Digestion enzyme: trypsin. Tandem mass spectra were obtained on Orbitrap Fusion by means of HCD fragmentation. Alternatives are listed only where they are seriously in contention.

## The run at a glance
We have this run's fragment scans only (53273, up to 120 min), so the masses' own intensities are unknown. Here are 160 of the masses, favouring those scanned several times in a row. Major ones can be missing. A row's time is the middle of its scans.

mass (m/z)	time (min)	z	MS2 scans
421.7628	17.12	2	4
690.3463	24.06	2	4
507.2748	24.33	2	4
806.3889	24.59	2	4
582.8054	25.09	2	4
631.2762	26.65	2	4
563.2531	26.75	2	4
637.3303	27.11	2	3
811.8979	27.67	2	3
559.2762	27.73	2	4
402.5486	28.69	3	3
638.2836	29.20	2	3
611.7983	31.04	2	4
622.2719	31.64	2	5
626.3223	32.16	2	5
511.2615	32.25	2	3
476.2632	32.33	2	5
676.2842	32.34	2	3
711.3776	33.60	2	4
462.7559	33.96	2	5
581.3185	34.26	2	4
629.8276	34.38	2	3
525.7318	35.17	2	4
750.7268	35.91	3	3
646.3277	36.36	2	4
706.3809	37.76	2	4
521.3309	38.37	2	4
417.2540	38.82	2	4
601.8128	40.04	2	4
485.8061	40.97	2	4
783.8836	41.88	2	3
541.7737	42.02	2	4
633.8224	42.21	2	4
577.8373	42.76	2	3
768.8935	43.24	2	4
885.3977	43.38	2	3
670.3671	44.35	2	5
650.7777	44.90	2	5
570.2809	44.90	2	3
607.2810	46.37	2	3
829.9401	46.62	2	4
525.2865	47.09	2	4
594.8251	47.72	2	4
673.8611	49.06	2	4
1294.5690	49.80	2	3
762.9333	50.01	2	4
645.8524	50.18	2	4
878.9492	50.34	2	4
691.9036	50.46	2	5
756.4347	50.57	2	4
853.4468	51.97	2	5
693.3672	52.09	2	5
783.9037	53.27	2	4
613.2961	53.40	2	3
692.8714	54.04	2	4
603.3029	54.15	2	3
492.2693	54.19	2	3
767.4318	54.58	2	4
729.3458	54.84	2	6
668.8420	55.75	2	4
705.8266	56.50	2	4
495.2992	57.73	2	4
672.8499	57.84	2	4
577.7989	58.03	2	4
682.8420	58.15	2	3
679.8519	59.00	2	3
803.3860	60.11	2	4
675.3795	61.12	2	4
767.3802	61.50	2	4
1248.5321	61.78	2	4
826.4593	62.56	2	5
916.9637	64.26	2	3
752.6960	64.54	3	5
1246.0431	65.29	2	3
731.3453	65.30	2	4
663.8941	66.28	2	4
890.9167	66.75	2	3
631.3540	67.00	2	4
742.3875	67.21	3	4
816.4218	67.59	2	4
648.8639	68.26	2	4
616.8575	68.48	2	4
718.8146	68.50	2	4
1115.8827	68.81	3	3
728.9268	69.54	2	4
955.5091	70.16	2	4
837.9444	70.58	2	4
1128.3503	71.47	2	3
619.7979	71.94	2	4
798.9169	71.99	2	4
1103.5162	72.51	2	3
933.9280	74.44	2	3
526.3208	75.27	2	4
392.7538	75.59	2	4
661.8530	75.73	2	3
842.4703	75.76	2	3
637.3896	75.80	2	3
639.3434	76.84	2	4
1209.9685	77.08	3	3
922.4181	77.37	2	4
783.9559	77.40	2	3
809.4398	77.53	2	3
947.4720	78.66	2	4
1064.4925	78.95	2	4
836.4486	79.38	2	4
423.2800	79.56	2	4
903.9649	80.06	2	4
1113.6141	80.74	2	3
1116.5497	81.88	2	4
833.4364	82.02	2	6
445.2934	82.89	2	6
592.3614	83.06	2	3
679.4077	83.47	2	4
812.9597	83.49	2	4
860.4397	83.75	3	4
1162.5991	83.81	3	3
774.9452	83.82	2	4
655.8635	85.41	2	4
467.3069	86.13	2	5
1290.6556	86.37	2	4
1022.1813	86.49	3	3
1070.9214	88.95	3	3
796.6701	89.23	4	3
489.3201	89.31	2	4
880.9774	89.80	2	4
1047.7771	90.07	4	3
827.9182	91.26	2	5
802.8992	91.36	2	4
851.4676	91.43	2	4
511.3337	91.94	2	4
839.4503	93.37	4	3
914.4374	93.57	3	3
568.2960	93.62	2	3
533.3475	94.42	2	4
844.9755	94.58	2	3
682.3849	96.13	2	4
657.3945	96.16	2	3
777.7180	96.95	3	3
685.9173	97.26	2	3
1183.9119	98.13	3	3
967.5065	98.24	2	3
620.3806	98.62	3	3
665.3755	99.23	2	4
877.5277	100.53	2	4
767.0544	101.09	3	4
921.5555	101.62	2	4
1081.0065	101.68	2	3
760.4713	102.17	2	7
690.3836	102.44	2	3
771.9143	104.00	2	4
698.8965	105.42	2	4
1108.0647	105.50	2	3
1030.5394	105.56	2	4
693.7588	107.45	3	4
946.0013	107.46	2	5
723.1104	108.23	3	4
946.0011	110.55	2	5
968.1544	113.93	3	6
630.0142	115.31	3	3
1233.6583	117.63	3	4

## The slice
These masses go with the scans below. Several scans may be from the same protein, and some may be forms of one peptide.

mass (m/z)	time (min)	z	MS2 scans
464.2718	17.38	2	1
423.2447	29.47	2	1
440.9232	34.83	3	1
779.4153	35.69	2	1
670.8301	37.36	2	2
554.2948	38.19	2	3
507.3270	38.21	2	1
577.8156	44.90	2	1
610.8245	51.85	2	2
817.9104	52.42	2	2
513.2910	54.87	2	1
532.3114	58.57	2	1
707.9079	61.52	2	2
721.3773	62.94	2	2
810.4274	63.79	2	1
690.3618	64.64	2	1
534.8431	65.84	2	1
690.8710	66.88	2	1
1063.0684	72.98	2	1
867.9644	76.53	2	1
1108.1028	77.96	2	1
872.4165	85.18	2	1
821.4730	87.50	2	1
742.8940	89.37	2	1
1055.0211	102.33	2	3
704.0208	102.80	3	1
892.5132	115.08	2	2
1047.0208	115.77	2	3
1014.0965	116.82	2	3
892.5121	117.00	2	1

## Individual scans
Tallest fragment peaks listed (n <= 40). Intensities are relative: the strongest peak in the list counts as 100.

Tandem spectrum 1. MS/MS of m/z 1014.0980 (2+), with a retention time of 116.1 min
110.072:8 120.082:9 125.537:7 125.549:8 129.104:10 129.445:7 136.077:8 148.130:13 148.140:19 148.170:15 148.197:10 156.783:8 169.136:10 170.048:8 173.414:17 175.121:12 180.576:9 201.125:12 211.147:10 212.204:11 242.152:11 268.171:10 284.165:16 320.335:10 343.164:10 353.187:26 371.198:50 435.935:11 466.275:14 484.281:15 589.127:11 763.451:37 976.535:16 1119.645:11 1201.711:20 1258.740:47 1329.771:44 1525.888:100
Peaks accounted for:
ion	m/z
F immonium	120.082
y1	175.121
int(IS)	201.125
int(LP)	211.147
int(PVA)	268.171
b3-18	284.165
b4-18	371.198
b5-18	484.281
y15^2	763.451
y11	1201.711
y12	1258.740
y13	1329.771
b16	1525.888
Top hit: STISLPVAGPFTGVVVDVLR
Assignment confidence: strong

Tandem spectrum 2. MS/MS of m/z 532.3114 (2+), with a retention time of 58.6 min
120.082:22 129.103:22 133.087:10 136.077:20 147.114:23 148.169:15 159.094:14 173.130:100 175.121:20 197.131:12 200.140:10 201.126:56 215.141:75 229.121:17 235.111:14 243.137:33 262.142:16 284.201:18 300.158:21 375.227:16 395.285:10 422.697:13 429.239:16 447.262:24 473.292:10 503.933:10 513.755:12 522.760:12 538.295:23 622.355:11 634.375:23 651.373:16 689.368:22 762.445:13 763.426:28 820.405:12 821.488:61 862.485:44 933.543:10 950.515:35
Peaks accounted for:
ion	m/z
y1-18	129.103
Y immonium	136.077
y1	147.114
a2	215.141
b2	243.137
y2	262.142
int(GLL)	284.201
b3	300.158
y3	375.227
int(GLLY)	447.262
y4	538.295
y5	651.373
y7	821.488
y8	950.515
Top hit: IEGLLYIDK
Assignment confidence: very strong

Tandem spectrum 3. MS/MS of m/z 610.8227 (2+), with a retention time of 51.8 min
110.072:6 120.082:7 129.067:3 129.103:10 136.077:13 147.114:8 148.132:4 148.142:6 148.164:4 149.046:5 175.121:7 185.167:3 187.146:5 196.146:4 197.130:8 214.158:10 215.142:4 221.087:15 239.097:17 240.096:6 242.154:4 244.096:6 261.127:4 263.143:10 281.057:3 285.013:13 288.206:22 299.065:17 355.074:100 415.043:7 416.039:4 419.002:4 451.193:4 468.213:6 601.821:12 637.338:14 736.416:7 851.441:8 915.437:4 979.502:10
Peaks accounted for:
ion	m/z
F immonium	120.082
y1	175.121
a2	214.158
b2	242.154
y2	288.206
b4-17	468.213
prec-18^2	601.821
y5	637.338
y6	736.416
y7	851.441
b8-18	915.437
y8	979.502
Top hit: QIQDVSFDIR
Assignment confidence: very strong

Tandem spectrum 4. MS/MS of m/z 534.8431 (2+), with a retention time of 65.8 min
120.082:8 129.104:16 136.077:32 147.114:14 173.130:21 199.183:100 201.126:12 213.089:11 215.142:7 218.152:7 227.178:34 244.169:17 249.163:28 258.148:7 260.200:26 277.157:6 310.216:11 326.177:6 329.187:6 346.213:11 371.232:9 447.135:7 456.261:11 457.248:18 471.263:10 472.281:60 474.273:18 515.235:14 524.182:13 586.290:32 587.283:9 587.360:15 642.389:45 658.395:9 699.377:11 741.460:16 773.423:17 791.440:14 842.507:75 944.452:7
Peaks accounted for:
ion	m/z
y1-18	129.104
y1	147.114
int(TV-28)	173.130
a2	199.183
int(TV)	201.126
int(PD)	213.089
int(IT)	215.142
b2	227.178
int(TVG)	258.148
y2	260.200
b3-18	310.216
int(LPD)	326.177
y7^2	371.232
y4	472.281
y6	642.389
y7	741.460
y8	842.507
Top hit: IITVGLPDIK
Assignment confidence: very strong

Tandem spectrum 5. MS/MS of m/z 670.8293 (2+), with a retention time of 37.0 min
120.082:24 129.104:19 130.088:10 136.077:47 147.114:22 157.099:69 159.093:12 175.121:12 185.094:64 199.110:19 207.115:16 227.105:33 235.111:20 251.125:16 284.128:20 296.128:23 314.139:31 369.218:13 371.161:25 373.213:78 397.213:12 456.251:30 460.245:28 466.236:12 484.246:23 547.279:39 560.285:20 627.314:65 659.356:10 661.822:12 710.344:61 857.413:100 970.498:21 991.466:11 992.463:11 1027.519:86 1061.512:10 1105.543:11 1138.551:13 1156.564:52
Peaks accounted for:
ion	m/z
F immonium	120.082
y1-18	129.104
y1-17	130.088
Y immonium	136.077
y1	147.114
a2	157.099
b2	185.094
int(PE-28)	199.110
int(PE)	227.105
int(PEG)	284.128
b3-18	296.128
b3	314.139
b4	371.161
y3	373.213
int(PEGL)	397.213
a5	456.251
y4	460.245
b5-18	466.236
b5	484.246
y5	547.279
y11^2	627.314
prec-18^2	661.822
y6	710.344
y7	857.413
y8	970.498
y9	1027.519
y10-18	1138.551
y10	1156.564
Top hit: SPEGLFYSSPEK
Assignment confidence: very strong

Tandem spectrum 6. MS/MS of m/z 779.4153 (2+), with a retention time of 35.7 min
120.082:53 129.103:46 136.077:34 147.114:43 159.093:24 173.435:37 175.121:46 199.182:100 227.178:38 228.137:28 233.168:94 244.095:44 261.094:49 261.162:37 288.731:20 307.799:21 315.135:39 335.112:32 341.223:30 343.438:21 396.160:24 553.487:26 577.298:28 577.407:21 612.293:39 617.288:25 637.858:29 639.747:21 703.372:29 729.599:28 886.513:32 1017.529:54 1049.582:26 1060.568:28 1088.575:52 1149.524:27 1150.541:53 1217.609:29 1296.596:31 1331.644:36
Peaks accounted for:
ion	m/z
y1-18	129.103
y1	147.114
a2	199.182
b2	227.178
int(NEA)	315.135
b3	341.223
y6	703.372
y9	1017.529
y10	1088.575
y11	1217.609
y12	1331.644
Top hit: LINEASNINEAIEK
Assignment confidence: strong

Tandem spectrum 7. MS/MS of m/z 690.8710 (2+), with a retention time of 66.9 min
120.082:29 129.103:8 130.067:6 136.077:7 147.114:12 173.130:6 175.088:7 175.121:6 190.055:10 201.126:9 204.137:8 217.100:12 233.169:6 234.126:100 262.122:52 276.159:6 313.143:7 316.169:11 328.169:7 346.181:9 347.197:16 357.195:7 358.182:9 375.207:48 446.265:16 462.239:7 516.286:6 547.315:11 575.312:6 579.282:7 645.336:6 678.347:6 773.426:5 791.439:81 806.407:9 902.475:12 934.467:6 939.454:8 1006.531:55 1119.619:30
Peaks accounted for:
ion	m/z
F immonium	120.082
y1-18	129.103
y1	147.114
int(LS-28)	173.130
int(LS)	201.126
a2	234.126
b2	262.122
y2	276.159
int(PFT-18)	328.169
int(PFT)	346.181
y3	347.197
b3-18	357.195
b3-17	358.182
b3	375.207
y4	446.265
b4	462.239
int(PFTVA)	516.286
y5	547.315
int(PFTVAE)	645.336
y7-18	773.426
y7	791.439
y8-17	902.475
y9	1006.531
y10	1119.619
Top hit: NFLSQPFTVAEK
Assignment confidence: very strong

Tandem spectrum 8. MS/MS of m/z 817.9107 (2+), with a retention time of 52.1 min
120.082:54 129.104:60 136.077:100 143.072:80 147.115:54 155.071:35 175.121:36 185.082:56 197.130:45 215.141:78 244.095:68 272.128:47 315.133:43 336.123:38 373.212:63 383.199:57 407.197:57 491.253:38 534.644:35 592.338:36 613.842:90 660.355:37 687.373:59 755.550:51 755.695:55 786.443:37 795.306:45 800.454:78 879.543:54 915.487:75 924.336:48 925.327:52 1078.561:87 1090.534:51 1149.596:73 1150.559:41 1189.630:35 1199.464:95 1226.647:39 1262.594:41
Peaks accounted for:
ion	m/z
y1-18	129.104
Y immonium	136.077
y1	147.115
a2	215.141
int(NEA)	315.133
y3	373.212
y6	687.373
y7	786.443
y8	915.487
y9	1078.561
y10	1149.596
b11	1262.594
Top hit: EINEAYEVLSNPEK
Assignment confidence: very strong

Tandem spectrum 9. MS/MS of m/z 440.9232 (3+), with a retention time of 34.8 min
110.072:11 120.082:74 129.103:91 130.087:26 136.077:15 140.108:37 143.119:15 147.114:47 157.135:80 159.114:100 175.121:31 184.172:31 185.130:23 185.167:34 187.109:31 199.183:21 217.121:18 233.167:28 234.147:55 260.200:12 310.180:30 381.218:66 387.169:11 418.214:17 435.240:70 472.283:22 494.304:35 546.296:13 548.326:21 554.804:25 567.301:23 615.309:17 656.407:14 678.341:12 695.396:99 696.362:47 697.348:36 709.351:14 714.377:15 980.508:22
Peaks accounted for:
ion	m/z
F immonium	120.082
y1-18	129.103
y1-17	130.087
y1	147.114
a2	185.167
y2-17	217.121
y2	234.147
y3	381.218
y4	494.304
y9-17^2	546.296
y9^2	554.804
b6-18	696.362
b6-17	697.348
b6	714.377
y8	980.508
Top hit: VIKDEELLFSK
Assignment confidence: very strong

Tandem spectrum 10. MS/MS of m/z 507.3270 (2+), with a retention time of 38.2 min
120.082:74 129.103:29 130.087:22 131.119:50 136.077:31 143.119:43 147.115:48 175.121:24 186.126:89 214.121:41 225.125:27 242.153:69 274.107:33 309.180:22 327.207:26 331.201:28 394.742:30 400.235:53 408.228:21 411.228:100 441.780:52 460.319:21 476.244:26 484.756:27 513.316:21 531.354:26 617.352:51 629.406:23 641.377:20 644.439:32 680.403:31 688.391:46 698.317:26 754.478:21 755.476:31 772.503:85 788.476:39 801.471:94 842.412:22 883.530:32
Peaks accounted for:
ion	m/z
y1-18	129.103
y1-17	130.087
y1	147.115
b2-17	225.125
b2	242.153
y8-18^2	441.780
y4	460.319
y5	531.354
b6	641.377
y6	644.439
y7-17	755.476
y7	772.503
y8-17	883.530
Top hit: IQQLASIIK
Assignment confidence: very strong

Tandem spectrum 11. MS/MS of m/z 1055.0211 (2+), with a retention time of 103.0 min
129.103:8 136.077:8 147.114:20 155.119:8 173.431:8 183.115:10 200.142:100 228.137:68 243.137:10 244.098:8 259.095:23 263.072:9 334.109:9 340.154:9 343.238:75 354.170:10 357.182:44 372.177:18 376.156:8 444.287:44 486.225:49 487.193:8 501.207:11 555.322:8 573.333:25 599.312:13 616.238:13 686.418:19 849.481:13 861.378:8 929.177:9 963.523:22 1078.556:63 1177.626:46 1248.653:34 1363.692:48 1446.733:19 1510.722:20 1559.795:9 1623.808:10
Peaks accounted for:
ion	m/z
y1-18	129.103
Y immonium	136.077
y1	147.114
a2	200.142
b2	228.137
int(IE)	243.137
int(EE)	259.095
int(M(ox)D)	263.072
int(M(ox)DA)	334.109
b3-17	340.154
y3	343.238
b3	357.182
int(LM(ox)D)	376.156
y4	444.287
b4	486.225
y5-18	555.322
y5	573.333
b5	599.312
y6	686.418
y7	849.481
b7	861.378
y8	963.523
y9	1078.556
y10	1177.626
y11	1248.653
y12	1363.692
y13-64	1446.733
y13	1510.722
y14	1623.808
Top hit: NIEELM(ox)DAVDNYIETPVK
Assignment confidence: very strong

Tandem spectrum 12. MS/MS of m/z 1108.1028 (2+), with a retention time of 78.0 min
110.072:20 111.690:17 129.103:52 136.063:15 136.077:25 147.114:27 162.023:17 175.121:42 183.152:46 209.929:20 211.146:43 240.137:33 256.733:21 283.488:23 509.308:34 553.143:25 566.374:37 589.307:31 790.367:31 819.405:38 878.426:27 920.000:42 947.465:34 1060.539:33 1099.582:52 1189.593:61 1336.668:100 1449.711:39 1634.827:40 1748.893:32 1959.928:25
Peaks accounted for:
ion	m/z
y1	175.121
int(PI-28)	183.152
int(PI)	211.146
b2-18	240.137
y5	589.307
y7	819.405
y8	947.465
y9	1060.539
prec-17^2	1099.582
y10	1189.593
y11	1336.668
y14	1634.827
Top hit: EKPIINALFEIQTEQGQTR
Assignment confidence: very strong

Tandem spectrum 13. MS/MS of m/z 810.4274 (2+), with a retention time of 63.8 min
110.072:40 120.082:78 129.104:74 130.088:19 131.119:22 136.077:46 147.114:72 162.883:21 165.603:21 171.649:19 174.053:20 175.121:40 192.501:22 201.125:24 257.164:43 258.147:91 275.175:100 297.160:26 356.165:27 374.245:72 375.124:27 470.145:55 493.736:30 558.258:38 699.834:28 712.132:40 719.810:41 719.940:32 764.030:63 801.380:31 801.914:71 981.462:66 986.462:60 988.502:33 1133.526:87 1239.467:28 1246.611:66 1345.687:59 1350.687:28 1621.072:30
Peaks accounted for:
ion	m/z
F immonium	120.082
y1-18	129.104
y1-17	130.088
y1	147.114
y2-18	257.164
y2-17	258.147
y2	275.175
y3	374.245
b9^2	493.736
b5	558.258
prec-17^2	801.914
b9	986.462
b10	1133.526
b11	1246.611
b12	1345.687
Top hit: KGNEEDALEFLVQK
Assignment confidence: strong

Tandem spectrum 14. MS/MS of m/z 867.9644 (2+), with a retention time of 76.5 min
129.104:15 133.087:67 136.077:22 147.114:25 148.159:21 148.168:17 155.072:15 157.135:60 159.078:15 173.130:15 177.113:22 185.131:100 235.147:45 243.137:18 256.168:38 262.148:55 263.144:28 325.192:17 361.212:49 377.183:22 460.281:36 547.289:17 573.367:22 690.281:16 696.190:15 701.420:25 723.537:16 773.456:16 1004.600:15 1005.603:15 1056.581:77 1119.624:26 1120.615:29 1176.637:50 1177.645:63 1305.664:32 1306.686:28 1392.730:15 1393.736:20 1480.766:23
Peaks accounted for:
ion	m/z
y1-18	129.104
y1	147.114
a2	157.135
b2	185.131
b3	256.168
b4-18	325.192
y3	361.212
y4	460.281
y5	573.367
y6	701.420
y10	1119.624
y11	1176.637
y11 M+1	1177.645
Top hit: ALASSEGN(deam)GFVQLVVDK
Assignment confidence: very strong

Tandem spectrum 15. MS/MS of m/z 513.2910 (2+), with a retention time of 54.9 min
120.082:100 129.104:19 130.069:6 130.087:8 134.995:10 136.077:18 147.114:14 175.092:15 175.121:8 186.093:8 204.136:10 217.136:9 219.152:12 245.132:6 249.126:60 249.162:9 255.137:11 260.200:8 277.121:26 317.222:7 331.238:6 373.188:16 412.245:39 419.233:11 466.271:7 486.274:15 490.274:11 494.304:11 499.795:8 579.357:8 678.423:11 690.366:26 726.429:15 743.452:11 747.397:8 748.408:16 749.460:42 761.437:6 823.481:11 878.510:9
Peaks accounted for:
ion	m/z
F immonium	120.082
y1-18	129.104
y1-17	130.087
Y immonium	136.077
y1	147.114
a2	249.126
y2	260.200
b2	277.121
y3	331.238
int(AAIY)	419.233
y4	494.304
y6	678.423
y7	749.460
y8	878.510
Top hit: FEAAIYALK
Assignment confidence: very strong
Another precursor seems to contribute: RTDIFGVEETAIGK (3+, m/z 512.61): y2 204.136, y3 317.222, b3 373.188, b4 486.274, b6 690.366, y7 747.397

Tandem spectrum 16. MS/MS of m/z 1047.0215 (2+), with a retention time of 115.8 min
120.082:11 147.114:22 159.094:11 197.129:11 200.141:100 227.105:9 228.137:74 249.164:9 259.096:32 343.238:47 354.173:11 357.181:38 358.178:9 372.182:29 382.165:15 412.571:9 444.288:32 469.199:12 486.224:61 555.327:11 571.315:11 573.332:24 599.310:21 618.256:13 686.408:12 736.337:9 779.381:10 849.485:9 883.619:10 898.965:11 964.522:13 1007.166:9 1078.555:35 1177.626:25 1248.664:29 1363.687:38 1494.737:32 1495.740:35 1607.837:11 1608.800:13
Against scan 11, this peptide measures about 16.00 Da lighter. Shared peaks include that scan's y4, y5, y6, y7, y9, y10, y11 and y12. Moved by the same mass: scan 11's y13 to 1494.737.
Peaks accounted for:
ion	m/z
y1	147.114
int(PV)	197.129
a2	200.141
b2	228.137
int(EE)	259.096
y3	343.238
int(IEE-18)	354.173
b3	357.181
int(IEE)	372.182
y4	444.288
b4-17	469.199
b4	486.224
y5-18	555.327
a5	571.315
y5	573.332
b5	599.310
y6	686.408
y7	849.485
y9	1078.555
y10	1177.626
y11	1248.664
y12	1363.687
y13	1494.737
y13 M+1	1495.740
Top hit: NIEELMDAVDNYIETPVK
Assignment confidence: very strong

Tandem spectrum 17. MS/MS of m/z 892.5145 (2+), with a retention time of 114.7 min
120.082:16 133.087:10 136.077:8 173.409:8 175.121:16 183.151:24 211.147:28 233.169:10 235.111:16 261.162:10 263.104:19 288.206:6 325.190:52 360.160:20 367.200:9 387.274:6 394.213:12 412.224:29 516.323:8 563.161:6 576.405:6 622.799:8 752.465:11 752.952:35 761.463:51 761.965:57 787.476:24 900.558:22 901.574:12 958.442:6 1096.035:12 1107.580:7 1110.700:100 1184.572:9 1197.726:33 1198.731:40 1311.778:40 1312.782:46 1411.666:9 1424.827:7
Peaks accounted for:
ion	m/z
F immonium	120.082
y1	175.121
int(PL-28)	183.151
int(PL)	211.147
a2	235.111
b2	263.104
y2	288.206
int(PLN)	325.190
b3	360.160
y3	387.274
int(PLNS)	412.224
y4	516.323
y14-17^2	752.952
y14^2	761.463
y14^2 M+1	761.965
y7	787.476
y8	900.558
y10	1110.700
y11	1197.726
y11 M+1	1198.731
y12	1311.778
y12 M+1	1312.782
Top hit: DFPLNSPIISAIEVIR
Assignment confidence: very strong

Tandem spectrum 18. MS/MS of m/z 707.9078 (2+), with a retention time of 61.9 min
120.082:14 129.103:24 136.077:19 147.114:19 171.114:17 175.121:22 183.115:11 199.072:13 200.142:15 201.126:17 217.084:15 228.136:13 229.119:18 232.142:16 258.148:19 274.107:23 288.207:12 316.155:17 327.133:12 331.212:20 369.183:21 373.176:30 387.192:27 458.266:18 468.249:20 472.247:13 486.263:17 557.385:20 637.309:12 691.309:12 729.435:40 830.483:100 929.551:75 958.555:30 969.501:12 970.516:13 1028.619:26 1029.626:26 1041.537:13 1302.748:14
Peaks accounted for:
ion	m/z
b2	171.114
y1	175.121
int(VT-18)	183.115
int(SE-18)	199.072
int(VT)	201.126
int(SE)	217.084
int(EV)	229.119
y2	232.142
b3	258.148
int(GSE)	274.107
int(SEV)	316.155
y3	331.212
b4-18	369.183
int(GSEV)	373.176
b4	387.192
a5	458.266
b5-18	468.249
b5	486.263
y5	557.385
y7	729.435
y8	830.483
y9	929.551
y10	1028.619
y10 M+1	1029.626
Top hit: IGSEVVTGDILVGR
Assignment confidence: very strong

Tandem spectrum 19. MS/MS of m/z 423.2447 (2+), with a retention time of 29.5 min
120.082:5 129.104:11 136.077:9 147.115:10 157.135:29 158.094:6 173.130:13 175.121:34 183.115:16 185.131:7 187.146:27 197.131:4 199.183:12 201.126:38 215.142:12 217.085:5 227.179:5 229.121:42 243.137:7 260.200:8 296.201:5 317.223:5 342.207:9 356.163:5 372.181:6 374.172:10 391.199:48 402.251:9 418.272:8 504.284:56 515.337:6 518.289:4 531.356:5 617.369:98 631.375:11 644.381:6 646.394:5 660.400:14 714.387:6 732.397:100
Peaks accounted for:
ion	m/z
y1-17	158.094
y1	175.121
int(LL-28)	199.183
a2	201.126
int(SE)	217.085
int(LL)	227.179
b2	229.121
b3	342.207
y3-17	374.172
y3	391.199
y4	504.284
y5	617.369
y6-18	714.387
y6	732.397
Top hit: IDLLSER
Assignment confidence: very strong
Another precursor seems to contribute: ALELTGLK (2+, m/z 422.77): y1 147.115, b2 185.131, y2 260.200, y3 317.223, y4 418.272, y5 531.356, y6 660.400

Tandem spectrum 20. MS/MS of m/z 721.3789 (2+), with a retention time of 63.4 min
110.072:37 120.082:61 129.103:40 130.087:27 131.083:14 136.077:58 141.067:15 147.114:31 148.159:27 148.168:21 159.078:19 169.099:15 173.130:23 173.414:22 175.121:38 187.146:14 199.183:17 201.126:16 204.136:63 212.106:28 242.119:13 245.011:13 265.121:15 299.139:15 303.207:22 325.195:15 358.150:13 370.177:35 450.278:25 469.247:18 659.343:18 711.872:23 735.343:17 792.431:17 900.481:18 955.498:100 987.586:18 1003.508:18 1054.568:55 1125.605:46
Peaks accounted for:
ion	m/z
F immonium	120.082
y1-18	129.103
y1-17	130.087
a2	131.083
Y immonium	136.077
b2-18	141.067
y1	147.114
b2	159.078
y2	204.136
b4-18	299.139
y3	303.207
b5-18	370.177
y4	450.278
b6-18	469.247
y7	792.431
y8	955.498
y9	1054.568
y10	1125.605
Top hit: GTGTAVYDNLFVGK
Assignment confidence: very strong

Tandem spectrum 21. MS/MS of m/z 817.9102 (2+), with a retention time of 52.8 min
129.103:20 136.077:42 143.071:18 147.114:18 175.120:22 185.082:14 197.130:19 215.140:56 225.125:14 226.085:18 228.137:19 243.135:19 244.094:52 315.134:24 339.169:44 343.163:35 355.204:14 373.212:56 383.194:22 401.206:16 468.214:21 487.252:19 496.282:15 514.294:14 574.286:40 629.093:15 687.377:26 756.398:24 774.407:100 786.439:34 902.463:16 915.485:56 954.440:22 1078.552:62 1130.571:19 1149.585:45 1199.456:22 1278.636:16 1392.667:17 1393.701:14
The same precursor as scan 8. The peaks in common include that scan's y1, y3, y6, y7, y8, y9 and y10.
Peaks accounted for:
ion	m/z
y1-18	129.103
Y immonium	136.077
y1	147.114
a2	215.140
b2-18	225.125
int(NE-18)	226.085
int(IN)	228.137
b2	243.135
int(NE)	244.094
int(NEA)	315.134
b3-18	339.169
y3-18	355.204
y3	373.212
b4-18	468.214
y4	487.252
y5	574.286
y6	687.377
y7	786.439
y8	915.485
y9	1078.552
y10	1149.585
y11	1278.636
y12	1392.667
Top hit: EINEAYEVLSNPEK
Assignment confidence: very strong

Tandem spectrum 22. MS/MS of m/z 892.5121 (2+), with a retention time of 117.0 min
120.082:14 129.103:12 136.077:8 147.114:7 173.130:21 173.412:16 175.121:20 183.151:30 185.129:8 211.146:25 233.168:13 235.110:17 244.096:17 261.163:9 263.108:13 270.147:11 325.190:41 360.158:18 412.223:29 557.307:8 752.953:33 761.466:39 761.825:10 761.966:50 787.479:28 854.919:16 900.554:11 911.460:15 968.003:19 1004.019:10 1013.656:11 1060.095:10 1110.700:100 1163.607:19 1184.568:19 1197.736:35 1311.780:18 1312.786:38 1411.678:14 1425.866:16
The same precursor as scan 17, but 2 min later. Shared peaks include scan 17's b3, y1, y7, y8, y10, y11, y12 and y14^2.
Peaks accounted for:
ion	m/z
F immonium	120.082
y1	175.121
int(PL-28)	183.151
int(AI)	185.129
int(PL)	211.146
a2	235.110
b2	263.108
int(PLN)	325.190
b3	360.158
int(PLNS)	412.223
y14-17^2	752.953
y14^2	761.466
y14^2 M+1	761.966
y7	787.479
y8	900.554
y9	1013.656
y10	1110.700
y11	1197.736
y12	1311.780
Top hit: DFPLNSPIISAIEVIR
Assignment confidence: very strong

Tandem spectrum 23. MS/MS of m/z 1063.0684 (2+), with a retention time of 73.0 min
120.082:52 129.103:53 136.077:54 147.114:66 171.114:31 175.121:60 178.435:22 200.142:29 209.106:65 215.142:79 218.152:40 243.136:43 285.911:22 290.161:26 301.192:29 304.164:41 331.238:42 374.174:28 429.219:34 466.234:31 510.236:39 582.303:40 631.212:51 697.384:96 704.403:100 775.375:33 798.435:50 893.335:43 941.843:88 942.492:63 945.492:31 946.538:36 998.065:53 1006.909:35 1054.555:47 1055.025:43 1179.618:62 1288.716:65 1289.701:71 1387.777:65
Peaks accounted for:
ion	m/z
F immonium	120.082
y1-18	129.103
Y immonium	136.077
y1	147.114
y2-18	200.142
a2	215.142
y2	218.152
b2	243.136
y3	331.238
int(PEF)	374.174
b4-18	429.219
y6	704.403
b16-18^2	945.492
y8	946.538
prec-17^2	1054.555
y11	1288.716
y12	1387.777
Top hit: ELFGYQVNEVNKPEFLAK
Assignment confidence: strong

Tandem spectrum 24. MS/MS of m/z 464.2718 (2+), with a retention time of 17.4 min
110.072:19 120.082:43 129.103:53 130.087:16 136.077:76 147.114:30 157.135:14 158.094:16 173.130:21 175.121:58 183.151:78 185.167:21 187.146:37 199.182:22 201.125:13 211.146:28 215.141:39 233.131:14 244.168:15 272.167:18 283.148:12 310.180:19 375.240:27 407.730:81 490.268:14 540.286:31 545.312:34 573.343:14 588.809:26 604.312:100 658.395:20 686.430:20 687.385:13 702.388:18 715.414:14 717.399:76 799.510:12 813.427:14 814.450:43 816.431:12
Peaks accounted for:
ion	m/z
y1-17	158.094
int(LS-28)	173.130
y1	175.121
a2	183.151
int(LS)	201.125
b2	211.146
y3	375.240
y7^2	407.730
y4	490.268
y5	604.312
y6	717.399
y7	814.450
Top hit: LPINDLSR
Assignment confidence: very strong

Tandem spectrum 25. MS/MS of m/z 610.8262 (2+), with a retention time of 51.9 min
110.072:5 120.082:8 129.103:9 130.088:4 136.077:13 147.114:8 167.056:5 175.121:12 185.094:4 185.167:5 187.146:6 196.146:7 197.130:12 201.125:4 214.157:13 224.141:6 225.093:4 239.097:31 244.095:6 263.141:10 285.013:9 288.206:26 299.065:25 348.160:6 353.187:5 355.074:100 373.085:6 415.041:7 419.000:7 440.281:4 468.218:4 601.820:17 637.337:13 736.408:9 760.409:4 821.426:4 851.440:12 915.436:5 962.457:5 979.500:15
Same precursor as scan 3 and at about the same time. Shared peaks include scan 3's y1, y2, y5, y6, y7 and y8.
Peaks accounted for:
ion	m/z
F immonium	120.082
y1	175.121
a2	214.157
b2-18	224.141
y2	288.206
b3-17	353.187
b4-17	468.218
prec-18^2	601.820
y5	637.337
y6	736.408
y7	851.440
b8-18	915.436
y8	979.500
Top hit: QIQDVSFDIR
Assignment confidence: very strong

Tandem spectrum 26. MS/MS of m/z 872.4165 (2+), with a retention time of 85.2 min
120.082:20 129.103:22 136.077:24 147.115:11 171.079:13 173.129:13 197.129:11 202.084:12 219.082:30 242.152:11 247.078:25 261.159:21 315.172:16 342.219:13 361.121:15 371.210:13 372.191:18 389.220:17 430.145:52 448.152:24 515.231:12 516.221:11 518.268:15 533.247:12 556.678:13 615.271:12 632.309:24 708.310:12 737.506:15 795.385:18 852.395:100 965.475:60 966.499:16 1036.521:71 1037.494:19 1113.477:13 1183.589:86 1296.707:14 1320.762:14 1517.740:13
Peaks accounted for:
ion	m/z
F immonium	120.082
y1-18	129.103
Y immonium	136.077
y1	147.115
int(NS)	202.084
a2	219.082
int(ALG)	242.152
b2	247.078
y2	261.159
int(NSL)	315.172
b3	361.121
y3-18	371.210
y3-17	372.191
y3	389.220
b4-18	430.145
b4	448.152
y4	518.268
y5	632.309
b6	708.310
y7	852.395
y8	965.475
y9	1036.521
y10	1183.589
Top hit: DMNSLFALGYNEQNK
Assignment confidence: very strong

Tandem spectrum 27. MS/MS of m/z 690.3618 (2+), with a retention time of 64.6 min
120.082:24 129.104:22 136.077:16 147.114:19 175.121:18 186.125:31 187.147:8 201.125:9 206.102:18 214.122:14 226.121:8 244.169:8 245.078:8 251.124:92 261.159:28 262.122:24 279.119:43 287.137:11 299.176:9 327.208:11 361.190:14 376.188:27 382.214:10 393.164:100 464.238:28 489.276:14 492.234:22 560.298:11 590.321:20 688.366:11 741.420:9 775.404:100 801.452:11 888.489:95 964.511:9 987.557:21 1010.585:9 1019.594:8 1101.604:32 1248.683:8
Peaks accounted for:
ion	m/z
F immonium	120.082
y1-18	129.104
y1	147.114
int(NV-28)	186.125
int(NV)	214.122
a2	251.124
y2	261.159
int(FN)	262.122
b2	279.119
int(GQT)	287.137
int(LGQ)	299.176
int(NVL)	327.208
int(FNV)	361.190
y3	376.188
b3	393.164
a4	464.238
y4	489.276
b4	492.234
y5	590.321
y7	775.404
y8	888.489
y9	987.557
y10	1101.604
y11	1248.683
Top hit: MFNVLGQTIDNK
Assignment confidence: very strong

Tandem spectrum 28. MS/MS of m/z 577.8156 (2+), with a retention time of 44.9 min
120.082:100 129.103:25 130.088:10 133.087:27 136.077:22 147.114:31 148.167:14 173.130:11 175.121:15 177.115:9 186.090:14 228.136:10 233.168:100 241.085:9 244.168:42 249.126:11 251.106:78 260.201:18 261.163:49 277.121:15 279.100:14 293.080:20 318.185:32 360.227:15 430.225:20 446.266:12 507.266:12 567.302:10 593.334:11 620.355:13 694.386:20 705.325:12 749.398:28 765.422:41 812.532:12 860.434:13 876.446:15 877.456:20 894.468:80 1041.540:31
Peaks accounted for:
ion	m/z
F immonium	120.082
y1-18	129.103
y1-17	130.088
y1	147.114
a2	233.168
y2	244.168
int(TF)	249.126
b2	261.163
int(FE)	277.121
y4	446.266
y5	593.334
y6	694.386
y7	765.422
y8	894.468
y9	1041.540
Top hit: IFEATFTTPK
Assignment confidence: very strong

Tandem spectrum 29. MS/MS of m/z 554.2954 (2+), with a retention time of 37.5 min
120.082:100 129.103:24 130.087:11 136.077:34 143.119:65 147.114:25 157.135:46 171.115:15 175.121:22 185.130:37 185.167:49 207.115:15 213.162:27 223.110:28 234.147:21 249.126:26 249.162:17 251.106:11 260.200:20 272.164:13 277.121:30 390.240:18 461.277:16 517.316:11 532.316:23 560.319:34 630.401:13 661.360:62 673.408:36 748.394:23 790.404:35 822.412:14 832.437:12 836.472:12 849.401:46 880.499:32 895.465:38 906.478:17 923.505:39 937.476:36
Peaks accounted for:
ion	m/z
F immonium	120.082
y1-18	129.103
y1-17	130.087
a2	143.119
y1	147.114
b2	171.115
y2	234.147
y4	390.240
y5	461.277
y6	532.316
y7	661.360
y8	790.404
y9	937.476
Top hit: GIFEEAAGVSK
Assignment confidence: very strong

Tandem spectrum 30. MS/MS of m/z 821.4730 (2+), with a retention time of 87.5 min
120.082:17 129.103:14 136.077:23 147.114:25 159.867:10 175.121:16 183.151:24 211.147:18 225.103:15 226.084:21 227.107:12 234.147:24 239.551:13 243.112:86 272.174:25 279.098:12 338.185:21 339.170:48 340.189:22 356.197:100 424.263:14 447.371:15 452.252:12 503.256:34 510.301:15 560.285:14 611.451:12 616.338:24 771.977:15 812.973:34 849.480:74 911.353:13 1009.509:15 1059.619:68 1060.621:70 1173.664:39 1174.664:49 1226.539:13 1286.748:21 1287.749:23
Peaks accounted for:
ion	m/z
y1-18	129.103
Y immonium	136.077
y1	147.114
int(PI-28)	183.151
int(PI)	211.147
b2-18	225.103
b2-17	226.084
y2	234.147
b2	243.112
b3-18	338.185
b3-17	339.170
int(PLE)	340.189
b3	356.197
b4-17	452.252
int(PLEY)	503.256
y4	510.301
int(PLEYI)	616.338
y7	849.480
y9	1059.619
y9 M+1	1060.621
y10	1173.664
y10 M+1	1174.664
y11	1286.748
y11 M+1	1287.749
Top hit: QNLINPIPLEYISK
Assignment confidence: very strong

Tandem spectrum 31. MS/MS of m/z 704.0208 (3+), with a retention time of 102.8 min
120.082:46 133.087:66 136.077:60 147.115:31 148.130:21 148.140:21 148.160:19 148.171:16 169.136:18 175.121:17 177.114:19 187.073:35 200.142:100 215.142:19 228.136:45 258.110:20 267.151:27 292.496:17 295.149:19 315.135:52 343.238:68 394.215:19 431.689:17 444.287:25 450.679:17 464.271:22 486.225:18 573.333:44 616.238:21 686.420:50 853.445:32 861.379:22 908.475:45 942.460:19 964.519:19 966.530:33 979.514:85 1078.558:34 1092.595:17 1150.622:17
Peaks accounted for:
ion	m/z
Y immonium	136.077
y1	147.115
a2	200.142
b2	228.136
y3	343.238
y4	444.287
b4	486.225
y5	573.333
y6	686.420
b7	861.379
y9	1078.558
Top hit: NIEELM(ox)DAVDNYIETPVK selected as M+1
Assignment confidence: very strong

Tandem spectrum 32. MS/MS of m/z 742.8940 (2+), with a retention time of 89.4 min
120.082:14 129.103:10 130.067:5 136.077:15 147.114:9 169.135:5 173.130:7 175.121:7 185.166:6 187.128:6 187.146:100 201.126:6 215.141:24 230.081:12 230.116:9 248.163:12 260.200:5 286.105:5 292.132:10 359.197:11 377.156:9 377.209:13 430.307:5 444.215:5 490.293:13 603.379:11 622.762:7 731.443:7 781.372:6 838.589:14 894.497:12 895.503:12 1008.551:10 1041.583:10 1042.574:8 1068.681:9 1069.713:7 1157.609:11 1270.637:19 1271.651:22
Peaks accounted for:
ion	m/z
F immonium	120.082
y1-18	129.103
Y immonium	136.077
y1	147.114
a2	187.146
b2	215.141
int(ND)	230.081
y2	248.163
int(YQ)	292.132
y3-18	359.197
y3	377.209
b4	444.215
y4	490.293
y5	603.379
y6	731.443
y7	894.497
y7 M+1	895.503
y8	1041.583
y10	1270.637
y10 M+1	1271.651
Top hit: TLNDFYQLIETK
Assignment confidence: very strong

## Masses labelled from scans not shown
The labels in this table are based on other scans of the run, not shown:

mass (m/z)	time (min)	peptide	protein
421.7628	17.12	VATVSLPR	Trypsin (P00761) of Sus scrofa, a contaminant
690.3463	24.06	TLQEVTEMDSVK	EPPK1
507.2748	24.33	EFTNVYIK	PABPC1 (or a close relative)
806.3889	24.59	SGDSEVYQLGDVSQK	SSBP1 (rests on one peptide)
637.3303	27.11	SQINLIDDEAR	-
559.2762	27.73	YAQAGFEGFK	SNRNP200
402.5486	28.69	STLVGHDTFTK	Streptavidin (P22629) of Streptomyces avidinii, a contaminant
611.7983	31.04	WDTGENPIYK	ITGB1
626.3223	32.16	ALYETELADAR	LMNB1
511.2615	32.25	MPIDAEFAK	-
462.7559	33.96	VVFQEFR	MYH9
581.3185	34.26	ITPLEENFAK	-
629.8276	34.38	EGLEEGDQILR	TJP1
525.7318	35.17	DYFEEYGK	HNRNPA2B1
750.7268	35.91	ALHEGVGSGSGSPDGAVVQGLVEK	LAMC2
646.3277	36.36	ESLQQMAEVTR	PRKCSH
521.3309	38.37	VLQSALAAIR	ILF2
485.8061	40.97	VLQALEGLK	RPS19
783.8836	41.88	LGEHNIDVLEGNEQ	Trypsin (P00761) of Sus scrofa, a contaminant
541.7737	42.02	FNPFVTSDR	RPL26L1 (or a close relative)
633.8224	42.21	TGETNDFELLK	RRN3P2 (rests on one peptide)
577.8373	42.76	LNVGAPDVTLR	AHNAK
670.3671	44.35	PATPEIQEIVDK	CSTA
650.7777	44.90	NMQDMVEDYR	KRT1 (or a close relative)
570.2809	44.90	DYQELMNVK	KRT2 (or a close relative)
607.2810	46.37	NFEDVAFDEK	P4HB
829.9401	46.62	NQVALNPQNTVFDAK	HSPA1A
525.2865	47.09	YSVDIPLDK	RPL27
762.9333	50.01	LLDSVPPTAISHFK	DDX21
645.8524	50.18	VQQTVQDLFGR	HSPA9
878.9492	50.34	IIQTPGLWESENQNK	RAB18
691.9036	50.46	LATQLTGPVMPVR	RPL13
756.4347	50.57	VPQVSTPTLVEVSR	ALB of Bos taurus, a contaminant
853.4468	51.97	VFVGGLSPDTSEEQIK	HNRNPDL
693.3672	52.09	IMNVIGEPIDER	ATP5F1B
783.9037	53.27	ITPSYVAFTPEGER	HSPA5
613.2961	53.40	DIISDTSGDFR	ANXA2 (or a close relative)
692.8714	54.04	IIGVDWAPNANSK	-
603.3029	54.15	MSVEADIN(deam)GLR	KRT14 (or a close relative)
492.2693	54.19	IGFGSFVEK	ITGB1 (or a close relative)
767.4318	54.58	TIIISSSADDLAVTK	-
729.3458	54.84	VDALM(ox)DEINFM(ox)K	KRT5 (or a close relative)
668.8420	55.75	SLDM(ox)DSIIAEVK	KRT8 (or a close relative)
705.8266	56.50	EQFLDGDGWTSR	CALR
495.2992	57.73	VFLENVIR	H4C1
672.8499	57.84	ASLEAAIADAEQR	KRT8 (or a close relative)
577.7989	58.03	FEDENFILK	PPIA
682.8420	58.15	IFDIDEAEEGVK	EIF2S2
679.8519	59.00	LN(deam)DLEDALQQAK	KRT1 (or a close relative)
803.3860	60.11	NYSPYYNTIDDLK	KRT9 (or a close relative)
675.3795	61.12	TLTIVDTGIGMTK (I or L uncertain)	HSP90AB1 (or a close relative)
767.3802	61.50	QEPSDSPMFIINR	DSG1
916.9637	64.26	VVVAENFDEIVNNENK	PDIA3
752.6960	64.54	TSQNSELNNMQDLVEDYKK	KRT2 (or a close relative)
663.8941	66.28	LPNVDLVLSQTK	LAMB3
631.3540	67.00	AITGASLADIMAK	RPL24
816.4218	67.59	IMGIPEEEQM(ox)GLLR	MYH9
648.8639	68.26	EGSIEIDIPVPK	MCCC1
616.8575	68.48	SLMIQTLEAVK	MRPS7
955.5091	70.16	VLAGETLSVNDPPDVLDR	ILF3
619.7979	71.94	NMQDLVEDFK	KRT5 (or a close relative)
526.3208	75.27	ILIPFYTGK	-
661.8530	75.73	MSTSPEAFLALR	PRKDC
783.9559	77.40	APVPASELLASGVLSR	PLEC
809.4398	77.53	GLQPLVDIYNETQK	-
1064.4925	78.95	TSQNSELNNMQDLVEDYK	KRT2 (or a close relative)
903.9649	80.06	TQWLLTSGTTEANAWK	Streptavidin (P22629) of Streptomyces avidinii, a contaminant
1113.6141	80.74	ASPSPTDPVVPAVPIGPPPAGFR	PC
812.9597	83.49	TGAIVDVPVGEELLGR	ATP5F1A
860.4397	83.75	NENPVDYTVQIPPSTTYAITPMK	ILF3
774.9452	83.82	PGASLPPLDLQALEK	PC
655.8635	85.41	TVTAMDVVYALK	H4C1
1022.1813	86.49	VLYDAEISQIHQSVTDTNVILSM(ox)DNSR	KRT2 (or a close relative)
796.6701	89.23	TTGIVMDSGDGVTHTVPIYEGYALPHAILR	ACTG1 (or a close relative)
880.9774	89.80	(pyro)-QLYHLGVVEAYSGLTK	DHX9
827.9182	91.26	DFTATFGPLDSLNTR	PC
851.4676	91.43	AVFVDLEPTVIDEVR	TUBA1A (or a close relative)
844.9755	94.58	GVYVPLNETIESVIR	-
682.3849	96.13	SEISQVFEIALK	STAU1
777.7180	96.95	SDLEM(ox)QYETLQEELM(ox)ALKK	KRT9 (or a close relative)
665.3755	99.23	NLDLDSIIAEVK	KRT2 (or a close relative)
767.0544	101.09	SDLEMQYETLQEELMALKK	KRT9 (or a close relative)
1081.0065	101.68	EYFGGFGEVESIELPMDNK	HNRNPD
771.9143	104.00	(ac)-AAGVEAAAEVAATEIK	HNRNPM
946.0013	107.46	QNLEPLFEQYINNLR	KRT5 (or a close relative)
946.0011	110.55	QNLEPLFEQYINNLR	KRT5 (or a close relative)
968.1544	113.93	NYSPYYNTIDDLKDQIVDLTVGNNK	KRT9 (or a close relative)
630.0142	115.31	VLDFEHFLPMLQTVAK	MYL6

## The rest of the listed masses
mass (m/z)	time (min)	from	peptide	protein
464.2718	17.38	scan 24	LPINDLSR	-
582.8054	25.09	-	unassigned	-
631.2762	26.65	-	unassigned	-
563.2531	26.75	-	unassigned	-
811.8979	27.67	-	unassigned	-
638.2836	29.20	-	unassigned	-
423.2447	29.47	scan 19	IDLLSER	-
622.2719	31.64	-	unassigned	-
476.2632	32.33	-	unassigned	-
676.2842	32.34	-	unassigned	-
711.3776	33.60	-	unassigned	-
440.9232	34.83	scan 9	VIKDEELLFSK	-
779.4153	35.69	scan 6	LINEASNINEAIEK	-
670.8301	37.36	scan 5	SPEGLFYSSPEK	-
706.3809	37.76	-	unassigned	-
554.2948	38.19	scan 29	GIFEEAAGVSK	-
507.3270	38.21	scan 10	IQQLASIIK	-
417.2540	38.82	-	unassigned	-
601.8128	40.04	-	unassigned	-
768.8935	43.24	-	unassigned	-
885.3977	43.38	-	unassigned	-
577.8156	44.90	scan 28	IFEATFTTPK	-
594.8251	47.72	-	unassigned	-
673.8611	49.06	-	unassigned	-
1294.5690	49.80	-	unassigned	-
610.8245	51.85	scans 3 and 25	QIQDVSFDIR	-
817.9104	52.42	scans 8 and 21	EINEAYEVLSNPEK	-
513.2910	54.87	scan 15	FEAAIYALK	-
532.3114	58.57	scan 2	IEGLLYIDK	-
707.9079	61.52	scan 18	IGSEVVTGDILVGR	-
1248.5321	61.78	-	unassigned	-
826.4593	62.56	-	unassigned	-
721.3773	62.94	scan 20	GTGTAVYDNLFVGK	-
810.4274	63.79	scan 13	KGNEEDALEFLVQK	-
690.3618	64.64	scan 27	MFNVLGQTIDNK	-
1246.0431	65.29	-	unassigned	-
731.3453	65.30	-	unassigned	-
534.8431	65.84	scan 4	IITVGLPDIK	-
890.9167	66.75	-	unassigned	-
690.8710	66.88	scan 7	NFLSQPFTVAEK	-
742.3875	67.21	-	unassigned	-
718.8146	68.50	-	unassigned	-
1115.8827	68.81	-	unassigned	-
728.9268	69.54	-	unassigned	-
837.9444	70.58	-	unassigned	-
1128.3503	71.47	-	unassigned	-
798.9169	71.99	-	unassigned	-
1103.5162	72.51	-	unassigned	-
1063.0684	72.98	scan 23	ELFGYQVNEVNKPEFLAK	-
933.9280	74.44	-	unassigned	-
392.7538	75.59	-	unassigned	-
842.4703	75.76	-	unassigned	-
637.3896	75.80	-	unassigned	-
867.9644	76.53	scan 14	ALASSEGN(deam)GFVQLVVDK	-
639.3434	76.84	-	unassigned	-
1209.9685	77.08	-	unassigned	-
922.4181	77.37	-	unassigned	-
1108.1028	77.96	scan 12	EKPIINALFEIQTEQGQTR	-
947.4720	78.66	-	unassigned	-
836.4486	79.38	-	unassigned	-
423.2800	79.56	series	probably an ethoxylated polymer, one of a series 44.026 Da apart in neutral mass	-
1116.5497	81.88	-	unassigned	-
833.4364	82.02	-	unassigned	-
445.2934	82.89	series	probably an ethoxylated polymer, one of a series 44.026 Da apart in neutral mass	-
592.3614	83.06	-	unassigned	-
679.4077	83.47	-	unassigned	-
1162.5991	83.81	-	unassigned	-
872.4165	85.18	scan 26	DMNSLFALGYNEQNK	-
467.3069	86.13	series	probably an ethoxylated polymer, one of a series 44.026 Da apart in neutral mass	-
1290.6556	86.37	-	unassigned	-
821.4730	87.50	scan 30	QNLINPIPLEYISK	-
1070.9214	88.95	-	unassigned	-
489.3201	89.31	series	probably an ethoxylated polymer, one of a series 44.026 Da apart in neutral mass	-
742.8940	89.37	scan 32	TLNDFYQLIETK	-
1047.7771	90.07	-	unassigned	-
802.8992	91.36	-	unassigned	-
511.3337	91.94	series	probably an ethoxylated polymer, one of a series 44.026 Da apart in neutral mass	-
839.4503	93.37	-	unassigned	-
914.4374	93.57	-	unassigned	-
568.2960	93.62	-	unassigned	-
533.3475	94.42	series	probably an ethoxylated polymer, one of a series 44.026 Da apart in neutral mass	-
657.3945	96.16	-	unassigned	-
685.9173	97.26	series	probably an ethoxylated polymer, one of a series 44.026 Da apart in neutral mass	-
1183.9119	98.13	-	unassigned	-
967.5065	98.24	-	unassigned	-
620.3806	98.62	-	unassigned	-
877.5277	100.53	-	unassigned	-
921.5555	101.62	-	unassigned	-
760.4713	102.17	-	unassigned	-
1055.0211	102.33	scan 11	NIEELM(ox)DAVDNYIETPVK	-
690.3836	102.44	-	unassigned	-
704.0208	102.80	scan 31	NIEELM(ox)DAVDNYIETPVK selected as M+1	-
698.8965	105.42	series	probably an ethoxylated polymer, one of a series 44.026 Da apart in neutral mass	-
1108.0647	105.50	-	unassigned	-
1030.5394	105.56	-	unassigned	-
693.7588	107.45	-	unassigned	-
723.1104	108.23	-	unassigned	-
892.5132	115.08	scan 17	DFPLNSPIISAIEVIR	-
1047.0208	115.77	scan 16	NIEELMDAVDNYIETPVK	-
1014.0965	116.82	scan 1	STISLPVAGPFTGVVVDVLR	-
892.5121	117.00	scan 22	DFPLNSPIISAIEVIR	-
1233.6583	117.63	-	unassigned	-